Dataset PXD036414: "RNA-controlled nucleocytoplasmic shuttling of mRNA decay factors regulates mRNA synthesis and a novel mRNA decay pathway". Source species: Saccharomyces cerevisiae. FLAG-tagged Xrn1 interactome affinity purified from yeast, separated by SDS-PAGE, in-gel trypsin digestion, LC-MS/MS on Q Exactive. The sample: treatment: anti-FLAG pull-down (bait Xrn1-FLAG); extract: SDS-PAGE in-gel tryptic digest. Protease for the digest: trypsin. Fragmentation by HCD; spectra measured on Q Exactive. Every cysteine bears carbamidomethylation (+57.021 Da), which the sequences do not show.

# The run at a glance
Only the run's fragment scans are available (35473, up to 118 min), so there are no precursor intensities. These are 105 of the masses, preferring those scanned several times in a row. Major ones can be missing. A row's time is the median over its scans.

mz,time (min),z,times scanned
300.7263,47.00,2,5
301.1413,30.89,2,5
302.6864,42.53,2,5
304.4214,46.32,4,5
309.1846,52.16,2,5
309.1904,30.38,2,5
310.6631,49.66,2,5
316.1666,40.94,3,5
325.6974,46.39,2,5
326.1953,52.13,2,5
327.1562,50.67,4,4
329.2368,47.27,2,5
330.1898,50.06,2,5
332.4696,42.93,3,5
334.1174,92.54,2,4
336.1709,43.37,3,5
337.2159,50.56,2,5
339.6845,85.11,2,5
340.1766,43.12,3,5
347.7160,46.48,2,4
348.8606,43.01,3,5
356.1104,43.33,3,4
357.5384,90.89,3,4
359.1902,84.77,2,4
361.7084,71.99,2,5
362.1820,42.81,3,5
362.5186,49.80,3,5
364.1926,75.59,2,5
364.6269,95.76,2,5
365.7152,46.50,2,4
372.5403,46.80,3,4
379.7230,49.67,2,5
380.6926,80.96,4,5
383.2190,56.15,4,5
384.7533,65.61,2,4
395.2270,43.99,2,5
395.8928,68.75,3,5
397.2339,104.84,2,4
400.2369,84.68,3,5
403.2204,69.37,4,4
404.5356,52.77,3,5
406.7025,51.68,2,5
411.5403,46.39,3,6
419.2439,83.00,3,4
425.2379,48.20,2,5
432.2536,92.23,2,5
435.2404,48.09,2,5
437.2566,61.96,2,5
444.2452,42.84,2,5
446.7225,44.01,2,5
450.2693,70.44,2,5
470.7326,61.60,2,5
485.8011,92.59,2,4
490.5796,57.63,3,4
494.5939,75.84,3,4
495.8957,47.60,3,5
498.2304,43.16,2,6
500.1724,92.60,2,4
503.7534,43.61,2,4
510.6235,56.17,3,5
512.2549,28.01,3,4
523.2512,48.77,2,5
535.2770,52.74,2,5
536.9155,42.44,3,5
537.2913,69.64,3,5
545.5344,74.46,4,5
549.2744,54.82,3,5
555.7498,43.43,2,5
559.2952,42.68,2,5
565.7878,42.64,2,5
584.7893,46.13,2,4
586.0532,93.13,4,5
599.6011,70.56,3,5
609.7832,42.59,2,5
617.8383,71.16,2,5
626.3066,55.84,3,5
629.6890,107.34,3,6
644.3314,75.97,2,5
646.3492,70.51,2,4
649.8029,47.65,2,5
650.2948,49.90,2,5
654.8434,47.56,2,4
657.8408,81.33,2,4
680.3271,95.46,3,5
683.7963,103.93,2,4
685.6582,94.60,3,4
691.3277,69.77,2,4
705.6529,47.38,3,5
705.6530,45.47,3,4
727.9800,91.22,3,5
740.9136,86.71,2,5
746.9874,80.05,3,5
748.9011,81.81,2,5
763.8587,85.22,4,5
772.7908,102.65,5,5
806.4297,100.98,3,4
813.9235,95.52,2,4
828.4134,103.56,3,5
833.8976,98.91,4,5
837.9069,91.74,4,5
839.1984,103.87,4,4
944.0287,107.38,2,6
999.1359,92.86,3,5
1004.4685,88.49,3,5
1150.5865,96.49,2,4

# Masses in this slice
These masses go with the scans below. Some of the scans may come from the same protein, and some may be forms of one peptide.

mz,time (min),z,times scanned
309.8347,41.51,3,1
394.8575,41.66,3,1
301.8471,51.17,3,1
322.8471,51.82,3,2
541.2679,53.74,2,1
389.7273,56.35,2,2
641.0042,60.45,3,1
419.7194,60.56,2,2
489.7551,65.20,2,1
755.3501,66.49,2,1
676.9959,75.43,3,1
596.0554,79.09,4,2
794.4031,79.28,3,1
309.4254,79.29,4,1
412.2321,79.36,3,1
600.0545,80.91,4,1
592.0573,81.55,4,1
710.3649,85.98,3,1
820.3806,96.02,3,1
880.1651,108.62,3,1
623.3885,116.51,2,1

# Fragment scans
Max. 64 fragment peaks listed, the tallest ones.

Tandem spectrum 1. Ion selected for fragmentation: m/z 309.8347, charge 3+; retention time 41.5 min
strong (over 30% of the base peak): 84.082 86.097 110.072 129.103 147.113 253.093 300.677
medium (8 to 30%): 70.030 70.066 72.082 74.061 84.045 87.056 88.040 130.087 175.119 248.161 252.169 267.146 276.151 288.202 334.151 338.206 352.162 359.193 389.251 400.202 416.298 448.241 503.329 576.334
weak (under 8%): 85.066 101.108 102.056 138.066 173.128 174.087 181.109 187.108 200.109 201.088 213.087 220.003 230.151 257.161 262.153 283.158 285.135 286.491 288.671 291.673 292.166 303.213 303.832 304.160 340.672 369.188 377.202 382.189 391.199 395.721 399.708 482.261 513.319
What it could be:
1) HDVKAETK | 0.99
Fragment annotation: 72.082: Imm-V, 74.061: y1 2+, 84.045: Imm-E-H2O, 84.082: Imm-K-NH3, 88.040: Imm-D, 101.108: Imm-K, 102.056: Imm-E, 110.072: Imm-H, 129.103: y1-H2O, 130.087: y1-NH3, 147.113: y1, 201.088: internal-AE, 230.151: y2-H2O, 248.161: y2, 253.093: b2, 267.146: b5-H2O 2+, 276.151: b5 2+, 288.671: y5 2+, 303.832: precursor-H2O 3+, 304.160: precursor-NH3 3+, 334.151: b3-H2O, 338.206: y6 2+, 340.672: b6 2+, 352.162: b3, 359.193: y3-H2O, 377.202: y3, 382.189: b7-H2O 2+, 391.199: b7 2+, 395.721: y7 2+, 448.241: y4, 576.334: y5

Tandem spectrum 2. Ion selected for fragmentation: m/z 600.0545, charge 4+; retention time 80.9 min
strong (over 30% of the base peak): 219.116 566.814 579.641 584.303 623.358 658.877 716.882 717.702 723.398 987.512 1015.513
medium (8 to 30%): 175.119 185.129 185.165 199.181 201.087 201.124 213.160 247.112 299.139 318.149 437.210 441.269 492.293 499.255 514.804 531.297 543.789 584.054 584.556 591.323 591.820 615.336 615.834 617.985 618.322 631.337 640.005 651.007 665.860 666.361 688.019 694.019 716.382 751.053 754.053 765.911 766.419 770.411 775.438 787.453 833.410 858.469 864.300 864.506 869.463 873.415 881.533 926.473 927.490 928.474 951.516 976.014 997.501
What it could be:
1) M[Oxidation]VAEVDM[Dioxidation]KEALASGQFRPLTR | 0.90
Fragment annotation: 175.119: y1, 185.129: internal-AL, 201.087: internal-AE, 219.116: a2, 247.112: b2, 318.149: b3, 531.297: y9 2+, 566.814: y10 2+, 579.641: y15 3+, 584.054: precursor-CH4SO 4+, 584.303: precursor-CH4SO 4+ M+1, 584.556: precursor-CH4SO 4+ M+2, 617.985: y16 3+, 618.322: y16 3+ M+1, 623.358: y11 2+, 651.007: y17 3+, 658.877: y12 2+, 694.019: y18 3+, 717.702: y19 3+, 723.398: y13 2+, 926.473: y16 2+, 976.014: y17 2+

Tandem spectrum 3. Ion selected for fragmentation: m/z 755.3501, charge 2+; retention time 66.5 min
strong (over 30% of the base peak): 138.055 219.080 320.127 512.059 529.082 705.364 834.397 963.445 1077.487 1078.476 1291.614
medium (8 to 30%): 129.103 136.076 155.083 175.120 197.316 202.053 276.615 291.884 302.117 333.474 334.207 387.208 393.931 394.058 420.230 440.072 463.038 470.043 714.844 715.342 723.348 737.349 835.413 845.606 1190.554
What it could be:
1) AM[Oxidation]TLNEEPSTCLK | 0.99
Fragment annotation: 129.103: y1-H2O, 155.083: b2-CH4SO, 219.080: b2, 302.117: b3-H2O, 320.127: b3, 420.230: y3, 705.364: y6, 723.348: precursor-CH4SO 2+, 834.397: y7, 963.445: y8, 1077.487: y9, 1190.554: y10, 1291.614: y11

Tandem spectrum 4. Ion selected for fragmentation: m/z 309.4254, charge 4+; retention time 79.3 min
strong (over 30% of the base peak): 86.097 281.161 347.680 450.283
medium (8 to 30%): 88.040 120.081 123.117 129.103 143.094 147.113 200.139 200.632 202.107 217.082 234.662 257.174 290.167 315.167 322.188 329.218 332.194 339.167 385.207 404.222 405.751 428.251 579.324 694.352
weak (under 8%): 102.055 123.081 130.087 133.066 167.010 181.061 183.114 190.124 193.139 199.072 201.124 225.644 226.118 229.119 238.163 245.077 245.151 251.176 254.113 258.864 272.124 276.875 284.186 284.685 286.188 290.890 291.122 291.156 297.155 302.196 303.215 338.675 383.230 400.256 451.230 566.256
What it could be:
1) AKDILDEFRK | 0.99
Fragment annotation: 86.097: Imm-L/I, 88.040: Imm-D, 102.055: Imm-E, 120.081: Imm-F, 129.103: y1-H2O, 130.087: y1-NH3, 147.113: y1, 183.114: b2-NH3, 200.139: b2, 201.124: internal-DI-CO, 217.082: internal-DE-CO, 225.644: y3 2+, 229.119: internal-DI, 245.077: internal-DE, 281.161: y4-H2O 2+, 286.188: y2-NH3, 290.167: y4 2+, 297.155: b3-H2O, 303.215: y2, 315.167: b3, 338.675: y5-H2O 2+, 339.167: y5-NH3 2+, 347.680: y5 2+, 400.256: a4, 404.222: y6 2+, 428.251: b4, 450.283: y3, 579.324: y4, 694.352: y5

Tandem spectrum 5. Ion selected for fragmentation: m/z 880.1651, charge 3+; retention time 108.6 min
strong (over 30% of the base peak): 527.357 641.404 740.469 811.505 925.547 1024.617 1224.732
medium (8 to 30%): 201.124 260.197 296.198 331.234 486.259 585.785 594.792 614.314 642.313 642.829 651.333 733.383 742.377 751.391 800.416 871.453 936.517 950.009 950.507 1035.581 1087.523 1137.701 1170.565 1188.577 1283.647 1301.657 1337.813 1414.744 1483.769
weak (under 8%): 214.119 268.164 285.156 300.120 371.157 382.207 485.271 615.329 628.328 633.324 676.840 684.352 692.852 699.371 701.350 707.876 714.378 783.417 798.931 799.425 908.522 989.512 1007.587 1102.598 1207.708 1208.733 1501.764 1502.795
What it could be:
1) DKEIQSVASETLISIVNAVNPVAIK | 0.99
Fragment annotation: 201.124: internal-IS, 214.119: internal-VN, 260.197: y2, 268.164: internal-PVA, 285.156: internal-VNA, 331.234: y3, 382.207: internal-AVNP, 486.259: b4, 527.357: y5, 585.785: b11-H2O 2+, 594.792: b11 2+, 614.314: b5, 641.404: y6, 651.333: b12 2+, 701.350: b6, 707.876: b13 2+, 740.469: y7, 751.391: b14 2+, 798.931: b15-H2O 2+, 799.425: b15-NH3 2+, 800.416: b7, 811.505: y8, 871.453: b8, 908.522: y9-NH3, 925.547: y9, 950.009: b18 2+, 950.507: b18 2+ M+1, 1007.587: y10-NH3, 1024.617: y10, 1087.523: b10, 1137.701: y11, 1170.565: b11-H2O, 1188.577: b11, 1207.708: y12-NH3, 1224.732: y12, 1283.647: b12-H2O, 1301.657: b12, 1337.813: y13, 1414.744: b13, 1483.769: b14-H2O, 1501.764: b14

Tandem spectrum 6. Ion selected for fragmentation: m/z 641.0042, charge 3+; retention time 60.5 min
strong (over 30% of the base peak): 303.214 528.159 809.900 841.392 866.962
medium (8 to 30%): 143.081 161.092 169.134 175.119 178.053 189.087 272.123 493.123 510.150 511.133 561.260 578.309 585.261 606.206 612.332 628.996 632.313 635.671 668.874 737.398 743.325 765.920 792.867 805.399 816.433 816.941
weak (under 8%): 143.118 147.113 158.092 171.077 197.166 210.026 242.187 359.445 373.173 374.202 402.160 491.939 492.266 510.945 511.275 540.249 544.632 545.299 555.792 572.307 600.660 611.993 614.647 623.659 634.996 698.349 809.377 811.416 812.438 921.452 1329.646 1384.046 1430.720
What it could be:
1) STTTGHLIYK[Methyl]CGGIDKR | 0.85
2) anything else | 0.15
Fragment annotation: 158.092: y1-NH3, 161.092: a2, 171.077: b2-H2O, 175.119: y1, 189.087: b2, 272.123: b3-H2O, 303.214: y2, 373.173: b4-H2O, 544.632: y14 3+, 555.792: y9 2+, 578.309: y15 3+, 585.261: b6, 611.993: y16 3+, 612.332: y10 2+, 634.996: precursor-H2O 3+, 668.874: y11 2+, 698.349: b7, 737.398: y12 2+, 765.920: y13 2+, 805.399: y7, 809.900: b15 2+, 816.433: y14 2+, 816.941: y14 2+ M+1, 866.962: y15 2+

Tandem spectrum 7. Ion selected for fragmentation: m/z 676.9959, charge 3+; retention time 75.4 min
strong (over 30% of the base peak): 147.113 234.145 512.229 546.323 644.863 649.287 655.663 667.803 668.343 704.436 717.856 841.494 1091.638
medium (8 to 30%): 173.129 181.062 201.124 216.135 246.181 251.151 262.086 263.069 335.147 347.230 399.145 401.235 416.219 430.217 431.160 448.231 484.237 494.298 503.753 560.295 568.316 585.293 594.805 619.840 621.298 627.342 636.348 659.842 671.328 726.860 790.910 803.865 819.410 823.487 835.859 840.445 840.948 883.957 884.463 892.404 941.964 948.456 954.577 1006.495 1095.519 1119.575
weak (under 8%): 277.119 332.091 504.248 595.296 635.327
What it could be:
1) M[Oxidation]DSVKW[Oxidation]DESRFQEIVK | 0.70
2) anything else | 0.30
Fragment annotation: 147.113: y1, 246.181: y2, 263.069: b2, 332.091: b3-H2O, 431.160: b4-H2O, 568.316: y9 2+, 655.663: precursor-CH4SO 3+, 717.856: y11-H2O 2+, 726.860: y11 2+, 790.910: y12 2+, 835.859: b13 2+, 840.445: y13 2+, 840.948: y13 2+ M+1, 883.957: y14 2+, 884.463: y14 2+ M+1, 892.404: b14 2+

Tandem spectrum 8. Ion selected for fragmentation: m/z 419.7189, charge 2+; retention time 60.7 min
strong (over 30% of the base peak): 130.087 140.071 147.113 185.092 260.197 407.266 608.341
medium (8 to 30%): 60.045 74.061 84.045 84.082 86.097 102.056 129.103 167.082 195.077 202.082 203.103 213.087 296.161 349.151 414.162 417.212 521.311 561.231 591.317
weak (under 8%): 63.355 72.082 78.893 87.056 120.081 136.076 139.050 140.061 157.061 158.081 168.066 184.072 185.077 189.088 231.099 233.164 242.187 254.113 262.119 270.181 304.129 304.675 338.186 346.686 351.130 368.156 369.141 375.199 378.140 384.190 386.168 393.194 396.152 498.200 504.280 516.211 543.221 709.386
What it could be:
1) ETSNFIK | 0.99
Fragment annotation: 60.045: Imm-S, 74.061: Imm-T, 84.045: Imm-E-H2O, 84.082: Imm-K-NH3, 86.097: Imm-L/I, 87.056: Imm-N, 102.056: a1, 120.081: Imm-F, 129.103: y1-H2O, 130.087: y1-NH3, 147.113: y1, 184.072: internal-SN-H2O, 189.088: internal-TS, 202.082: internal-SN, 203.103: a2, 213.087: b2-H2O, 231.099: b2, 242.187: y2-H2O, 260.197: y2, 262.119: internal-NF, 296.161: y5-NH3 2+, 304.675: y5 2+, 346.686: y6-NH3 2+, 349.151: internal-SNF, 407.266: y3, 414.162: b4-H2O, 504.280: y4-NH3, 521.311: y4, 561.231: b5-H2O, 591.317: y5-NH3, 608.341: y5, 709.386: y6

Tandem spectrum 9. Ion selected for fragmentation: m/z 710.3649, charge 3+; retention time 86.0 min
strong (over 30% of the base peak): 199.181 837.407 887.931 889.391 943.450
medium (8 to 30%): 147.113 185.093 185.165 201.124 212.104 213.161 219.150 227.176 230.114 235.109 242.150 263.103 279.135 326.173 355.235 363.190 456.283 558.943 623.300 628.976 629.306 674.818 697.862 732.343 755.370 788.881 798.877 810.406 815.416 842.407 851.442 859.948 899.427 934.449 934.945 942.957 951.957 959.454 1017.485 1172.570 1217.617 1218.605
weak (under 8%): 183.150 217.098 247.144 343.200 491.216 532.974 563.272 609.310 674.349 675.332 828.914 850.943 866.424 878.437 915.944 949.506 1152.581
What it could be:
1) LLQTPIDMSLKPNDAESEK | 0.99
Fragment annotation: 147.113: y1, 199.181: a2, 201.124: internal-SL, 212.104: internal-PN, 227.176: b2, 230.114: internal-QT, 242.150: internal-LQ, 326.173: internal-PID, 343.200: internal-LQT, 355.235: b3, 363.190: y3, 456.283: b4, 563.272: y5, 609.310: y11 2+, 674.818: y12 2+, 732.343: y13 2+, 788.881: y14 2+, 837.407: y15 2+, 887.931: y16 2+, 889.391: y8, 942.957: y17-H2O 2+, 943.450: y17-NH3 2+, 951.957: y17 2+, 1017.485: y9, 1217.617: y11

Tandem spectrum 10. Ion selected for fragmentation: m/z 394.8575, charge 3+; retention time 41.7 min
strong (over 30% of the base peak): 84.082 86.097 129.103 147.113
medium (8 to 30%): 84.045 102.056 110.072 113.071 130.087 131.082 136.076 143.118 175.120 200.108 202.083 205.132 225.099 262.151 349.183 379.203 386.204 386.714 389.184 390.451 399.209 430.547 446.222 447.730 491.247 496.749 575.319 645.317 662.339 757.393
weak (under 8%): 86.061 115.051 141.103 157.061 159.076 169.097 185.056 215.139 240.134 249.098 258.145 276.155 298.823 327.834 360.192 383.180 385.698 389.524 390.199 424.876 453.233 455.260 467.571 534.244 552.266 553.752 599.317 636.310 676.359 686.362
What it could be:
1) SNSHASSLHSR | 0.99
Fragment annotation: 86.097: Imm-L/I, 110.072: Imm-H, 175.120: y1, 185.056: b2-NH3, 200.108: y3 2+, 202.083: b2, 262.151: y2, 298.823: y8 3+, 327.834: y9 3+, 379.203: y7 2+, 389.184: precursor-NH3 3+, 399.209: y3, 447.730: y8 2+, 491.247: y9 2+, 599.317: y5, 686.362: y6, 757.393: y7

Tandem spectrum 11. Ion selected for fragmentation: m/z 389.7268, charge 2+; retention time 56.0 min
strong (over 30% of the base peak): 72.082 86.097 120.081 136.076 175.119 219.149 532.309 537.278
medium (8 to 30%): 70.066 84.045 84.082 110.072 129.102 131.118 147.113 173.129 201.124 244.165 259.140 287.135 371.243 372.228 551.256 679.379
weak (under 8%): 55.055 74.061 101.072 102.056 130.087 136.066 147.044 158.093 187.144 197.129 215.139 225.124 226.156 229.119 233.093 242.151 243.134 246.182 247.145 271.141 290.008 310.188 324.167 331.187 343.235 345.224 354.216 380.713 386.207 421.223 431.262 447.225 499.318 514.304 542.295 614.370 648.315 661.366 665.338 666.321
What it could be:
1) VFTGQVK | 0.99
Fragment annotation: 72.082: Imm-V, 74.061: Imm-T, 84.045: Imm-Q-NH3, 84.082: Imm-K-NH3, 101.072: Imm-Q, 120.081: Imm-F, 129.102: y1-H2O, 130.087: y1-NH3, 147.113: y1, 219.149: a2, 246.182: y2, 247.145: b2, 287.135: internal-TGQ, 331.187: y6-H2O 2+, 386.207: internal-TGQV, 431.262: y4, 514.304: y5-H2O, 532.309: y5, 661.366: y6-H2O, 679.379: y6

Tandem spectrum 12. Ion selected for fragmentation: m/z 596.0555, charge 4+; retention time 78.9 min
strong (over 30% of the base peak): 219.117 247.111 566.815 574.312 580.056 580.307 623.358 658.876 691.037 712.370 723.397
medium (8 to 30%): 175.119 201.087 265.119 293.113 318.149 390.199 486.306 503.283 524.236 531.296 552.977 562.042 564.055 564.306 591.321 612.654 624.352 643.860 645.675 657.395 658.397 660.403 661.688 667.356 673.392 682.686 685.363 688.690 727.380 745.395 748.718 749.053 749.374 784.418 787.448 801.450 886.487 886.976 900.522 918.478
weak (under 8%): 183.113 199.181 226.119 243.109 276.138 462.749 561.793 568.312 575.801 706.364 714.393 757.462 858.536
Against scan 2, this peptide measures about 16.00 Da lighter. The peaks in common include that scan's b2, b3, y1, y9 2+, y10 2+, y11 2+, y12 2+ and y13 2+. Shifted by that mass, divided by the ion's charge: scan 2's y15 3+ to 574.312, y16 2+ to 918.478, y16 3+ to 612.654, y17 3+ to 645.675, y18 3+ to 688.690.
What it could be:
1) M[Oxidation]VAEVDM[Oxidation]KEALASGQFRPLTR | 0.99
Fragment annotation: 175.119: y1, 183.113: b2-CH4SO, 201.087: internal-AE, 219.117: a2, 247.111: b2, 276.138: internal-M[Oxidation]K, 318.149: b3, 486.306: y4, 531.296: y9 2+, 566.815: y10 2+, 574.312: y15 3+, 580.056: precursor-CH4SO 4+, 580.307: precursor-CH4SO 4+ M+1, 612.654: y16 3+, 623.358: y11 2+, 645.675: y17 3+, 658.876: y12 2+, 688.690: y18 3+, 712.370: y19 3+, 714.393: y13-H2O 2+, 723.397: y13 2+, 745.395: y20 3+, 787.448: y14 2+, 918.478: y16 2+

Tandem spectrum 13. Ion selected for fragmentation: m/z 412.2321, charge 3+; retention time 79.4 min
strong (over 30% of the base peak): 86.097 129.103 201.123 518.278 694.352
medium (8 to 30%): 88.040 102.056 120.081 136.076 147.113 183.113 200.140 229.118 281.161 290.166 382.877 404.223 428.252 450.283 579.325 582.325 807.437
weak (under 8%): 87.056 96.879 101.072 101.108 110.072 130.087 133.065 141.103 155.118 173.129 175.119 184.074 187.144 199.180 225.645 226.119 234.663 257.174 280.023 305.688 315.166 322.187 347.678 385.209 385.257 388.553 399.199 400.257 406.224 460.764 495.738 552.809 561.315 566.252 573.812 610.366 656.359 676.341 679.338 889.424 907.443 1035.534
Same neutral mass as scan 4, in a different charge state and at about the same time. Recurring here: scan 4's y1, y3, y3 2+, y4, y4 2+, y5, y5 2+ and y6 2+.
What it could be:
1) AKDILDEFRK | 0.99
Fragment annotation: 86.097: Imm-L/I, 88.040: Imm-D, 101.108: Imm-K, 102.056: Imm-E, 120.081: Imm-F, 129.103: y1-H2O, 130.087: y1-NH3, 147.113: y1, 183.113: b2-NH3, 200.140: b2, 201.123: internal-DI-CO, 225.645: y3 2+, 229.118: internal-DI, 281.161: y4-H2O 2+, 290.166: y4 2+, 315.166: b3, 347.678: y5 2+, 388.553: y9 3+, 400.257: a4, 404.223: y6 2+, 406.224: precursor-H2O 3+, 428.252: b4, 450.283: y3, 460.764: y7 2+, 518.278: y8 2+, 561.315: y4-H2O, 573.812: y9-NH3 2+, 579.325: y4, 582.325: y9 2+, 656.359: b6, 676.341: y5-H2O, 694.352: y5, 807.437: y6

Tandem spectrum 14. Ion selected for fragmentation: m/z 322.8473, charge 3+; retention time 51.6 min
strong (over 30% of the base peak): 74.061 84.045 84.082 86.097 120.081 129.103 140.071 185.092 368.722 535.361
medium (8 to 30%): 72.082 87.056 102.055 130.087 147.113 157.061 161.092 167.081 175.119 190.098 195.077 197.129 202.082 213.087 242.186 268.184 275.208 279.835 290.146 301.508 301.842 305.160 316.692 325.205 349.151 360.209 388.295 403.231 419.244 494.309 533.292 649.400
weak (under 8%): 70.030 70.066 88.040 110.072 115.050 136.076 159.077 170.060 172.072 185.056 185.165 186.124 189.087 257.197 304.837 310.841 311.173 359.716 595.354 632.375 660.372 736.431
Against scan 8, the neutral mass is about 128.10 Da heavier. Shared peaks include scan 8's y1. Moved by the same mass, divided by the ion's charge: that scan's y2 to 388.295 (y3 here), y3 to 535.361 (y4 here), y4 to 649.400 (y5 here), y5 to 736.431 (y6 here), y5 2+ to 368.722 (y6 2+ here).
What it could be:
1) ETSNFIKK | 0.99
Fragment annotation: 74.061: y1 2+, 84.045: Imm-E-H2O, 84.082: Imm-K-NH3, 86.097: Imm-L/I, 87.056: Imm-N, 102.055: a1, 120.081: Imm-F, 129.103: y1-H2O, 130.087: y1-NH3, 147.113: y1, 161.092: internal-TS-CO, 189.087: internal-TS, 202.082: internal-SN, 213.087: b2-H2O, 242.186: internal-IK, 257.197: y2-H2O, 268.184: y4 2+, 275.208: y2, 279.835: y7 3+, 316.692: y5-NH3 2+, 325.205: y5 2+, 349.151: internal-SNF, 359.716: y6-H2O 2+, 360.209: y6-NH3 2+, 368.722: y6 2+, 388.295: y3, 419.244: y7 2+, 535.361: y4, 632.375: y5-NH3, 649.400: y5, 736.431: y6

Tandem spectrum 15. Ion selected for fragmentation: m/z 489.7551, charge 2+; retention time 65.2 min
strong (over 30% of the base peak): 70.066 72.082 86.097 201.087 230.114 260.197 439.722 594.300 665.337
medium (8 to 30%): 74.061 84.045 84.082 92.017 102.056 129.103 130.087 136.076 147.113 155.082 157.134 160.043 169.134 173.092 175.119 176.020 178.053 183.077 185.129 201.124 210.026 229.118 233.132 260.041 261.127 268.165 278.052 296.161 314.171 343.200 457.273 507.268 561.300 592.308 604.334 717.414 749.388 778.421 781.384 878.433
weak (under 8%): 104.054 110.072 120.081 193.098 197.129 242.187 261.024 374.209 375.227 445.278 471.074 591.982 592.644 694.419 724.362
What it could be:
1) EALASGQFR | 0.99
Fragment annotation: 84.045: Imm-E-H2O, 86.097: Imm-L/I, 102.056: a1, 120.081: Imm-F, 173.092: a2, 175.119: y1, 183.077: b2-H2O, 201.087: b2, 296.161: b3-H2O, 314.171: b3, 343.200: internal-ALAS, 507.268: y4, 594.300: y5, 665.337: y6, 778.421: y7

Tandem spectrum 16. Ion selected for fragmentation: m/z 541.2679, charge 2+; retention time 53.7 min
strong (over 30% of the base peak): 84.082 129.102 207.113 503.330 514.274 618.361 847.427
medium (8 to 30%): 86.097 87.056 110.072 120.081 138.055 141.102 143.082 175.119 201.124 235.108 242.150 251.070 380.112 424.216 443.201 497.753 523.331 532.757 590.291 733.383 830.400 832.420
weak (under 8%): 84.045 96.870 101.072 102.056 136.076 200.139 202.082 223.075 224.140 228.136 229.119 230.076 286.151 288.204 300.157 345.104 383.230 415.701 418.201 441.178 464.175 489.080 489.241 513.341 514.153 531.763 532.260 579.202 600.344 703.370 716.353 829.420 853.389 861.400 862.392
What it could be:
1) SFNDN[Deamidated]SKIR | 0.99
Fragment annotation: 84.082: Imm-K-NH3, 86.097: Imm-L/I, 87.056: Imm-N, 120.081: Imm-F, 175.119: y1, 202.082: internal-ND-CO, 207.113: a2, 230.076: internal-ND, 235.108: b2, 288.204: y2, 345.104: internal-NDN[Deamidated], 415.701: y7-NH3 2+, 424.216: y7 2+, 464.175: b4, 489.241: y8-NH3 2+, 497.753: y8 2+, 503.330: y4, 532.260: precursor-H2O 2+, 532.757: precursor-NH3 2+, 579.202: b5, 600.344: y5-H2O, 618.361: y5, 716.353: y6-NH3, 733.383: y6, 829.420: y7-H2O, 830.400: y7-NH3, 847.427: y7

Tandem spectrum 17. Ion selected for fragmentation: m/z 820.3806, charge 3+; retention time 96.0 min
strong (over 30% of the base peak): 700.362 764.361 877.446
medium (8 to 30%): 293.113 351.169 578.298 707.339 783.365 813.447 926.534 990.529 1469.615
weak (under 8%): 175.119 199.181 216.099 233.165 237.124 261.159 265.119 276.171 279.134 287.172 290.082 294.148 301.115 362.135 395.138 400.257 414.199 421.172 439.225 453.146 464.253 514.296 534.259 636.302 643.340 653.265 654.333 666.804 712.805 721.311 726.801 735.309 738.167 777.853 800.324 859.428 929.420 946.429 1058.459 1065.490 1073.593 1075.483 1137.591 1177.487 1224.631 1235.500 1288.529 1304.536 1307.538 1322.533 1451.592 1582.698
What it could be:
1) FKNTYEYECSFLLGENIGM[Oxidation]K | 0.99
Fragment annotation: 216.099: internal-NT, 233.165: internal-FL-CO, 237.124: internal-TY-CO, 261.159: internal-FL, 265.119: internal-TY, 276.171: b2, 287.172: y3-CH4SO, 290.082: internal-EC, 293.113: internal-YE, 294.148: y2, 301.115: internal-GEN, 351.169: y3, 395.138: internal-CSF, 400.257: y4-CH4SO, 414.199: internal-LGEN, 439.225: y8 2+, 453.146: internal-YEC, 464.253: y4, 514.296: y5-CH4SO, 578.298: y5, 643.340: y6-CH4SO, 653.265: b10-NH3 2+, 654.333: b5, 700.362: y7-CH4SO, 707.339: y6, 726.801: b11-NH3 2+, 735.309: b11 2+, 764.361: y7, 783.365: b6, 813.447: y8-CH4SO, 859.428: y8-H2O, 877.446: y8, 926.534: y9-CH4SO, 946.429: b7, 990.529: y9, 1058.459: b8-NH3, 1073.593: y10-CH4SO, 1075.483: b8, 1137.591: y10, 1224.631: y11, 1235.500: b9, 1304.536: b10-H2O, 1322.533: b10, 1451.592: b11-H2O, 1469.615: b11, 1582.698: b12

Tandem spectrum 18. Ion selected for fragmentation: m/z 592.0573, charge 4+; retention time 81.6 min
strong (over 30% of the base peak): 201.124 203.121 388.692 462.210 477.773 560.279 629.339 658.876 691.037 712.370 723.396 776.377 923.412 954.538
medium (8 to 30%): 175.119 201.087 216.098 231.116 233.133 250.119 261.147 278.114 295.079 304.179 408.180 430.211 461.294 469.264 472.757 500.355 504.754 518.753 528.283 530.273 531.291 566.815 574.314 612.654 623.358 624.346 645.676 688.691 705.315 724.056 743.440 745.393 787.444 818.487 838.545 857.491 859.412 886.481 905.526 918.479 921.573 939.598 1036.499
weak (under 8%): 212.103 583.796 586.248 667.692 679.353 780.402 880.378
Compared with scan 12, this peptide measures about 15.99 Da lighter. The peaks in common include that scan's y14 2+, y15 3+, y16 2+, y16 3+, y17 3+, y18 3+, y19 3+ and y20 3+. Shifted by that mass: that scan's b2 to 231.116.
What it could be:
1) MVAEVDM[Oxidation]KEALASGQFRPLTR | 0.99
Fragment annotation: 175.119: y1, 203.121: a2, 216.098: internal-ASG, 231.116: b2, 531.291: y9 2+, 566.815: y10 2+, 574.314: y15 3+, 612.654: y16 3+, 623.358: y11 2+, 645.676: y17 3+, 658.876: y12 2+, 688.691: y18 3+, 712.370: y19 3+, 723.396: y13 2+, 745.393: y20 3+, 787.444: y14 2+, 886.481: y16-CH4SO 2+, 918.479: y16 2+

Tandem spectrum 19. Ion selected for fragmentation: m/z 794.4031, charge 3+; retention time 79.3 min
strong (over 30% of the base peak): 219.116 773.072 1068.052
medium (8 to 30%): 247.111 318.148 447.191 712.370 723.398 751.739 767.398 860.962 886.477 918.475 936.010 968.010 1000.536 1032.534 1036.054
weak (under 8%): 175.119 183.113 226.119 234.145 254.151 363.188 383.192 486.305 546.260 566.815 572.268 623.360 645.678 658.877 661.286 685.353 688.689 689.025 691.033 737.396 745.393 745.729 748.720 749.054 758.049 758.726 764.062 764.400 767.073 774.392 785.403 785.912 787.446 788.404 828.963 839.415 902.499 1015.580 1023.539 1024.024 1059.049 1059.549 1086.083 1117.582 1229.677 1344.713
The same neutral mass as scan 12, in a different charge state and at about the same time. The peaks in common include scan 12's y11 2+, y12 2+, y13 2+, y14 2+, y16 2+, y18 3+, y19 3+ and y20 3+.
What it could be:
1) M[Oxidation]VAEVDM[Oxidation]KEALASGQFRPLTR | 0.99
Fragment annotation: 175.119: y1, 183.113: b2-CH4SO, 219.116: a2, 247.111: b2, 254.151: b3-CH4SO, 318.148: b3, 383.192: b4-CH4SO, 447.191: b4, 486.305: y4, 546.260: b5, 566.815: y10 2+, 623.360: y11 2+, 658.877: y12 2+, 661.286: b6, 688.689: y18 3+, 689.025: y18 3+ M+1, 712.370: y19 3+, 723.398: y13 2+, 745.393: y20 3+, 745.729: y20 3+ M+1, 773.072: precursor-CH4SO 3+, 787.446: y14 2+, 788.404: precursor-H2O 3+, 828.963: y15-CH4SO 2+, 860.962: y15 2+, 886.477: y16-CH4SO 2+, 918.475: y16 2+, 936.010: y17-CH4SO 2+, 968.010: y17 2+, 1000.536: y18-CH4SO 2+, 1024.024: y18-NH3 2+, 1032.534: y18 2+, 1036.054: y19-CH4SO 2+, 1059.049: y19-H2O 2+, 1059.549: y19-H2O 2+ M+1, 1068.052: y19 2+, 1117.582: y20 2+

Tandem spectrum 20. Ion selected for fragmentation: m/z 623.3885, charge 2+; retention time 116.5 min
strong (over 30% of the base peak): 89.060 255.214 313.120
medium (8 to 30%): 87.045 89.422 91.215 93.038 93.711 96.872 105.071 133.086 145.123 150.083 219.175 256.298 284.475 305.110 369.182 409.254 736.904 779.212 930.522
What it could be: none found

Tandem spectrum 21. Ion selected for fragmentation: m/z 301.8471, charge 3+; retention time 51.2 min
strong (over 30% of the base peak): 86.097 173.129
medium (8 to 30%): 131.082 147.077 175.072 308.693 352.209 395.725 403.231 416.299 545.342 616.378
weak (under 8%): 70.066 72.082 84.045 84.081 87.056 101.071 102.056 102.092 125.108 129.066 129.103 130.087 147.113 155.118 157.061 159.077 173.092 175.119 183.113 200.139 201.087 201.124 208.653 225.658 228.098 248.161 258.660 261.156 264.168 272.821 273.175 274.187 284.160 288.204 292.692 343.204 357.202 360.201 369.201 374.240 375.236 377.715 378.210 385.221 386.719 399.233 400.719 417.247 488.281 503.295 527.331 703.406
What it could be:
1) LSSAELRK | 0.99
Fragment annotation: 84.045: Imm-E-H2O, 84.081: Imm-K-NH3, 86.097: Imm-L/I, 102.056: Imm-E, 129.103: y1-H2O, 130.087: y1-NH3, 131.082: internal-SA-CO, 147.077: internal-SS-CO, 147.113: y1, 157.061: internal-SS-H2O, 159.077: internal-SA, 173.092: internal-AE-CO, 173.129: a2, 175.072: internal-SS, 183.113: b2-H2O, 200.139: y3-NH3 2+, 201.087: internal-AE, 201.124: b2, 208.653: y3 2+, 264.168: y4-H2O 2+, 273.175: y4 2+, 308.693: y5 2+, 343.204: y6-H2O 2+, 352.209: y6 2+, 386.719: y7-H2O 2+, 395.725: y7 2+, 399.233: internal-ELR, 416.299: y3, 527.331: y4-H2O, 545.342: y4, 616.378: y5, 703.406: y6

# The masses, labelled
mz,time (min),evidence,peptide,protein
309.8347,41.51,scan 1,HDVKAETK,PDC1 (or a close relative)
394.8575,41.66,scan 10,SNSHASSLHSR,PPZ1
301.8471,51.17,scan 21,LSSAELRK,YEF3 (or a close relative)
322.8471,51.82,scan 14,ETSNFIKK,TEF1
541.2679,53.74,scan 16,SFNDN[Deamidated]SKIR,PDC1
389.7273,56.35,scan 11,VFTGQVK,LEU4
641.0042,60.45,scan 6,STTTGHLIYK[Methyl]CGGIDKR,TEF1
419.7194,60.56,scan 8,ETSNFIK,TEF1
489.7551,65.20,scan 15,EALASGQFR,YEF3 (or a close relative)
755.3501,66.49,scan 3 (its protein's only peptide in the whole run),AM[Oxidation]TLNEEPSTCLK,PEP5 (rests on one peptide)
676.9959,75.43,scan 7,M[Oxidation]DSVKW[Oxidation]DESRFQEIVK (uncertain),"TEF1, if the peptide is right"
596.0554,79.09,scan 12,M[Oxidation]VAEVDM[Oxidation]KEALASGQFRPLTR,YEF3
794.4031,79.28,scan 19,M[Oxidation]VAEVDM[Oxidation]KEALASGQFRPLTR,YEF3
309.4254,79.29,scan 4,AKDILDEFRK,YEF3
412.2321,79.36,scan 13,AKDILDEFRK,YEF3
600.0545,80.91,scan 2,M[Oxidation]VAEVDM[Dioxidation]KEALASGQFRPLTR,YEF3
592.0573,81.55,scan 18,MVAEVDM[Oxidation]KEALASGQFRPLTR,YEF3
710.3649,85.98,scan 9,LLQTPIDMSLKPNDAESEK,PDC1
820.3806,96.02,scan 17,FKNTYEYECSFLLGENIGM[Oxidation]K,YEF3 (or a close relative)
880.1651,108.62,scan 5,DKEIQSVASETLISIVNAVNPVAIK,YEF3
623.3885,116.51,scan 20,unlabelled,-

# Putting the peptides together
- Scans 1, 9 and 16: 3 peptides of Pyruvate decarboxylase isozyme 1 (PDC1, P06169). These scans cover residues 180-198, 225-232 and 526-534 of its 563 residues. 1 of the peptides could also come from a close relative.
- Scans 2, 4, 5, 12, 13, 15, 17, 18, 19 and 21: 6 peptides of Elongation factor 3A (YEF3, P16521). These scans cover residues 103-127, 400-409, 806-825, 852-872 and 1014-1021 of its 1044 residues. 3 of the peptides could also come from a close relative.
- Scans 6, 8 and 14: 3 peptides of Elongation factor 1-alpha (TEF1, P02994). These scans cover residues 21-37 and 171-178 of its 458 residues. Scan 7 may belong here too.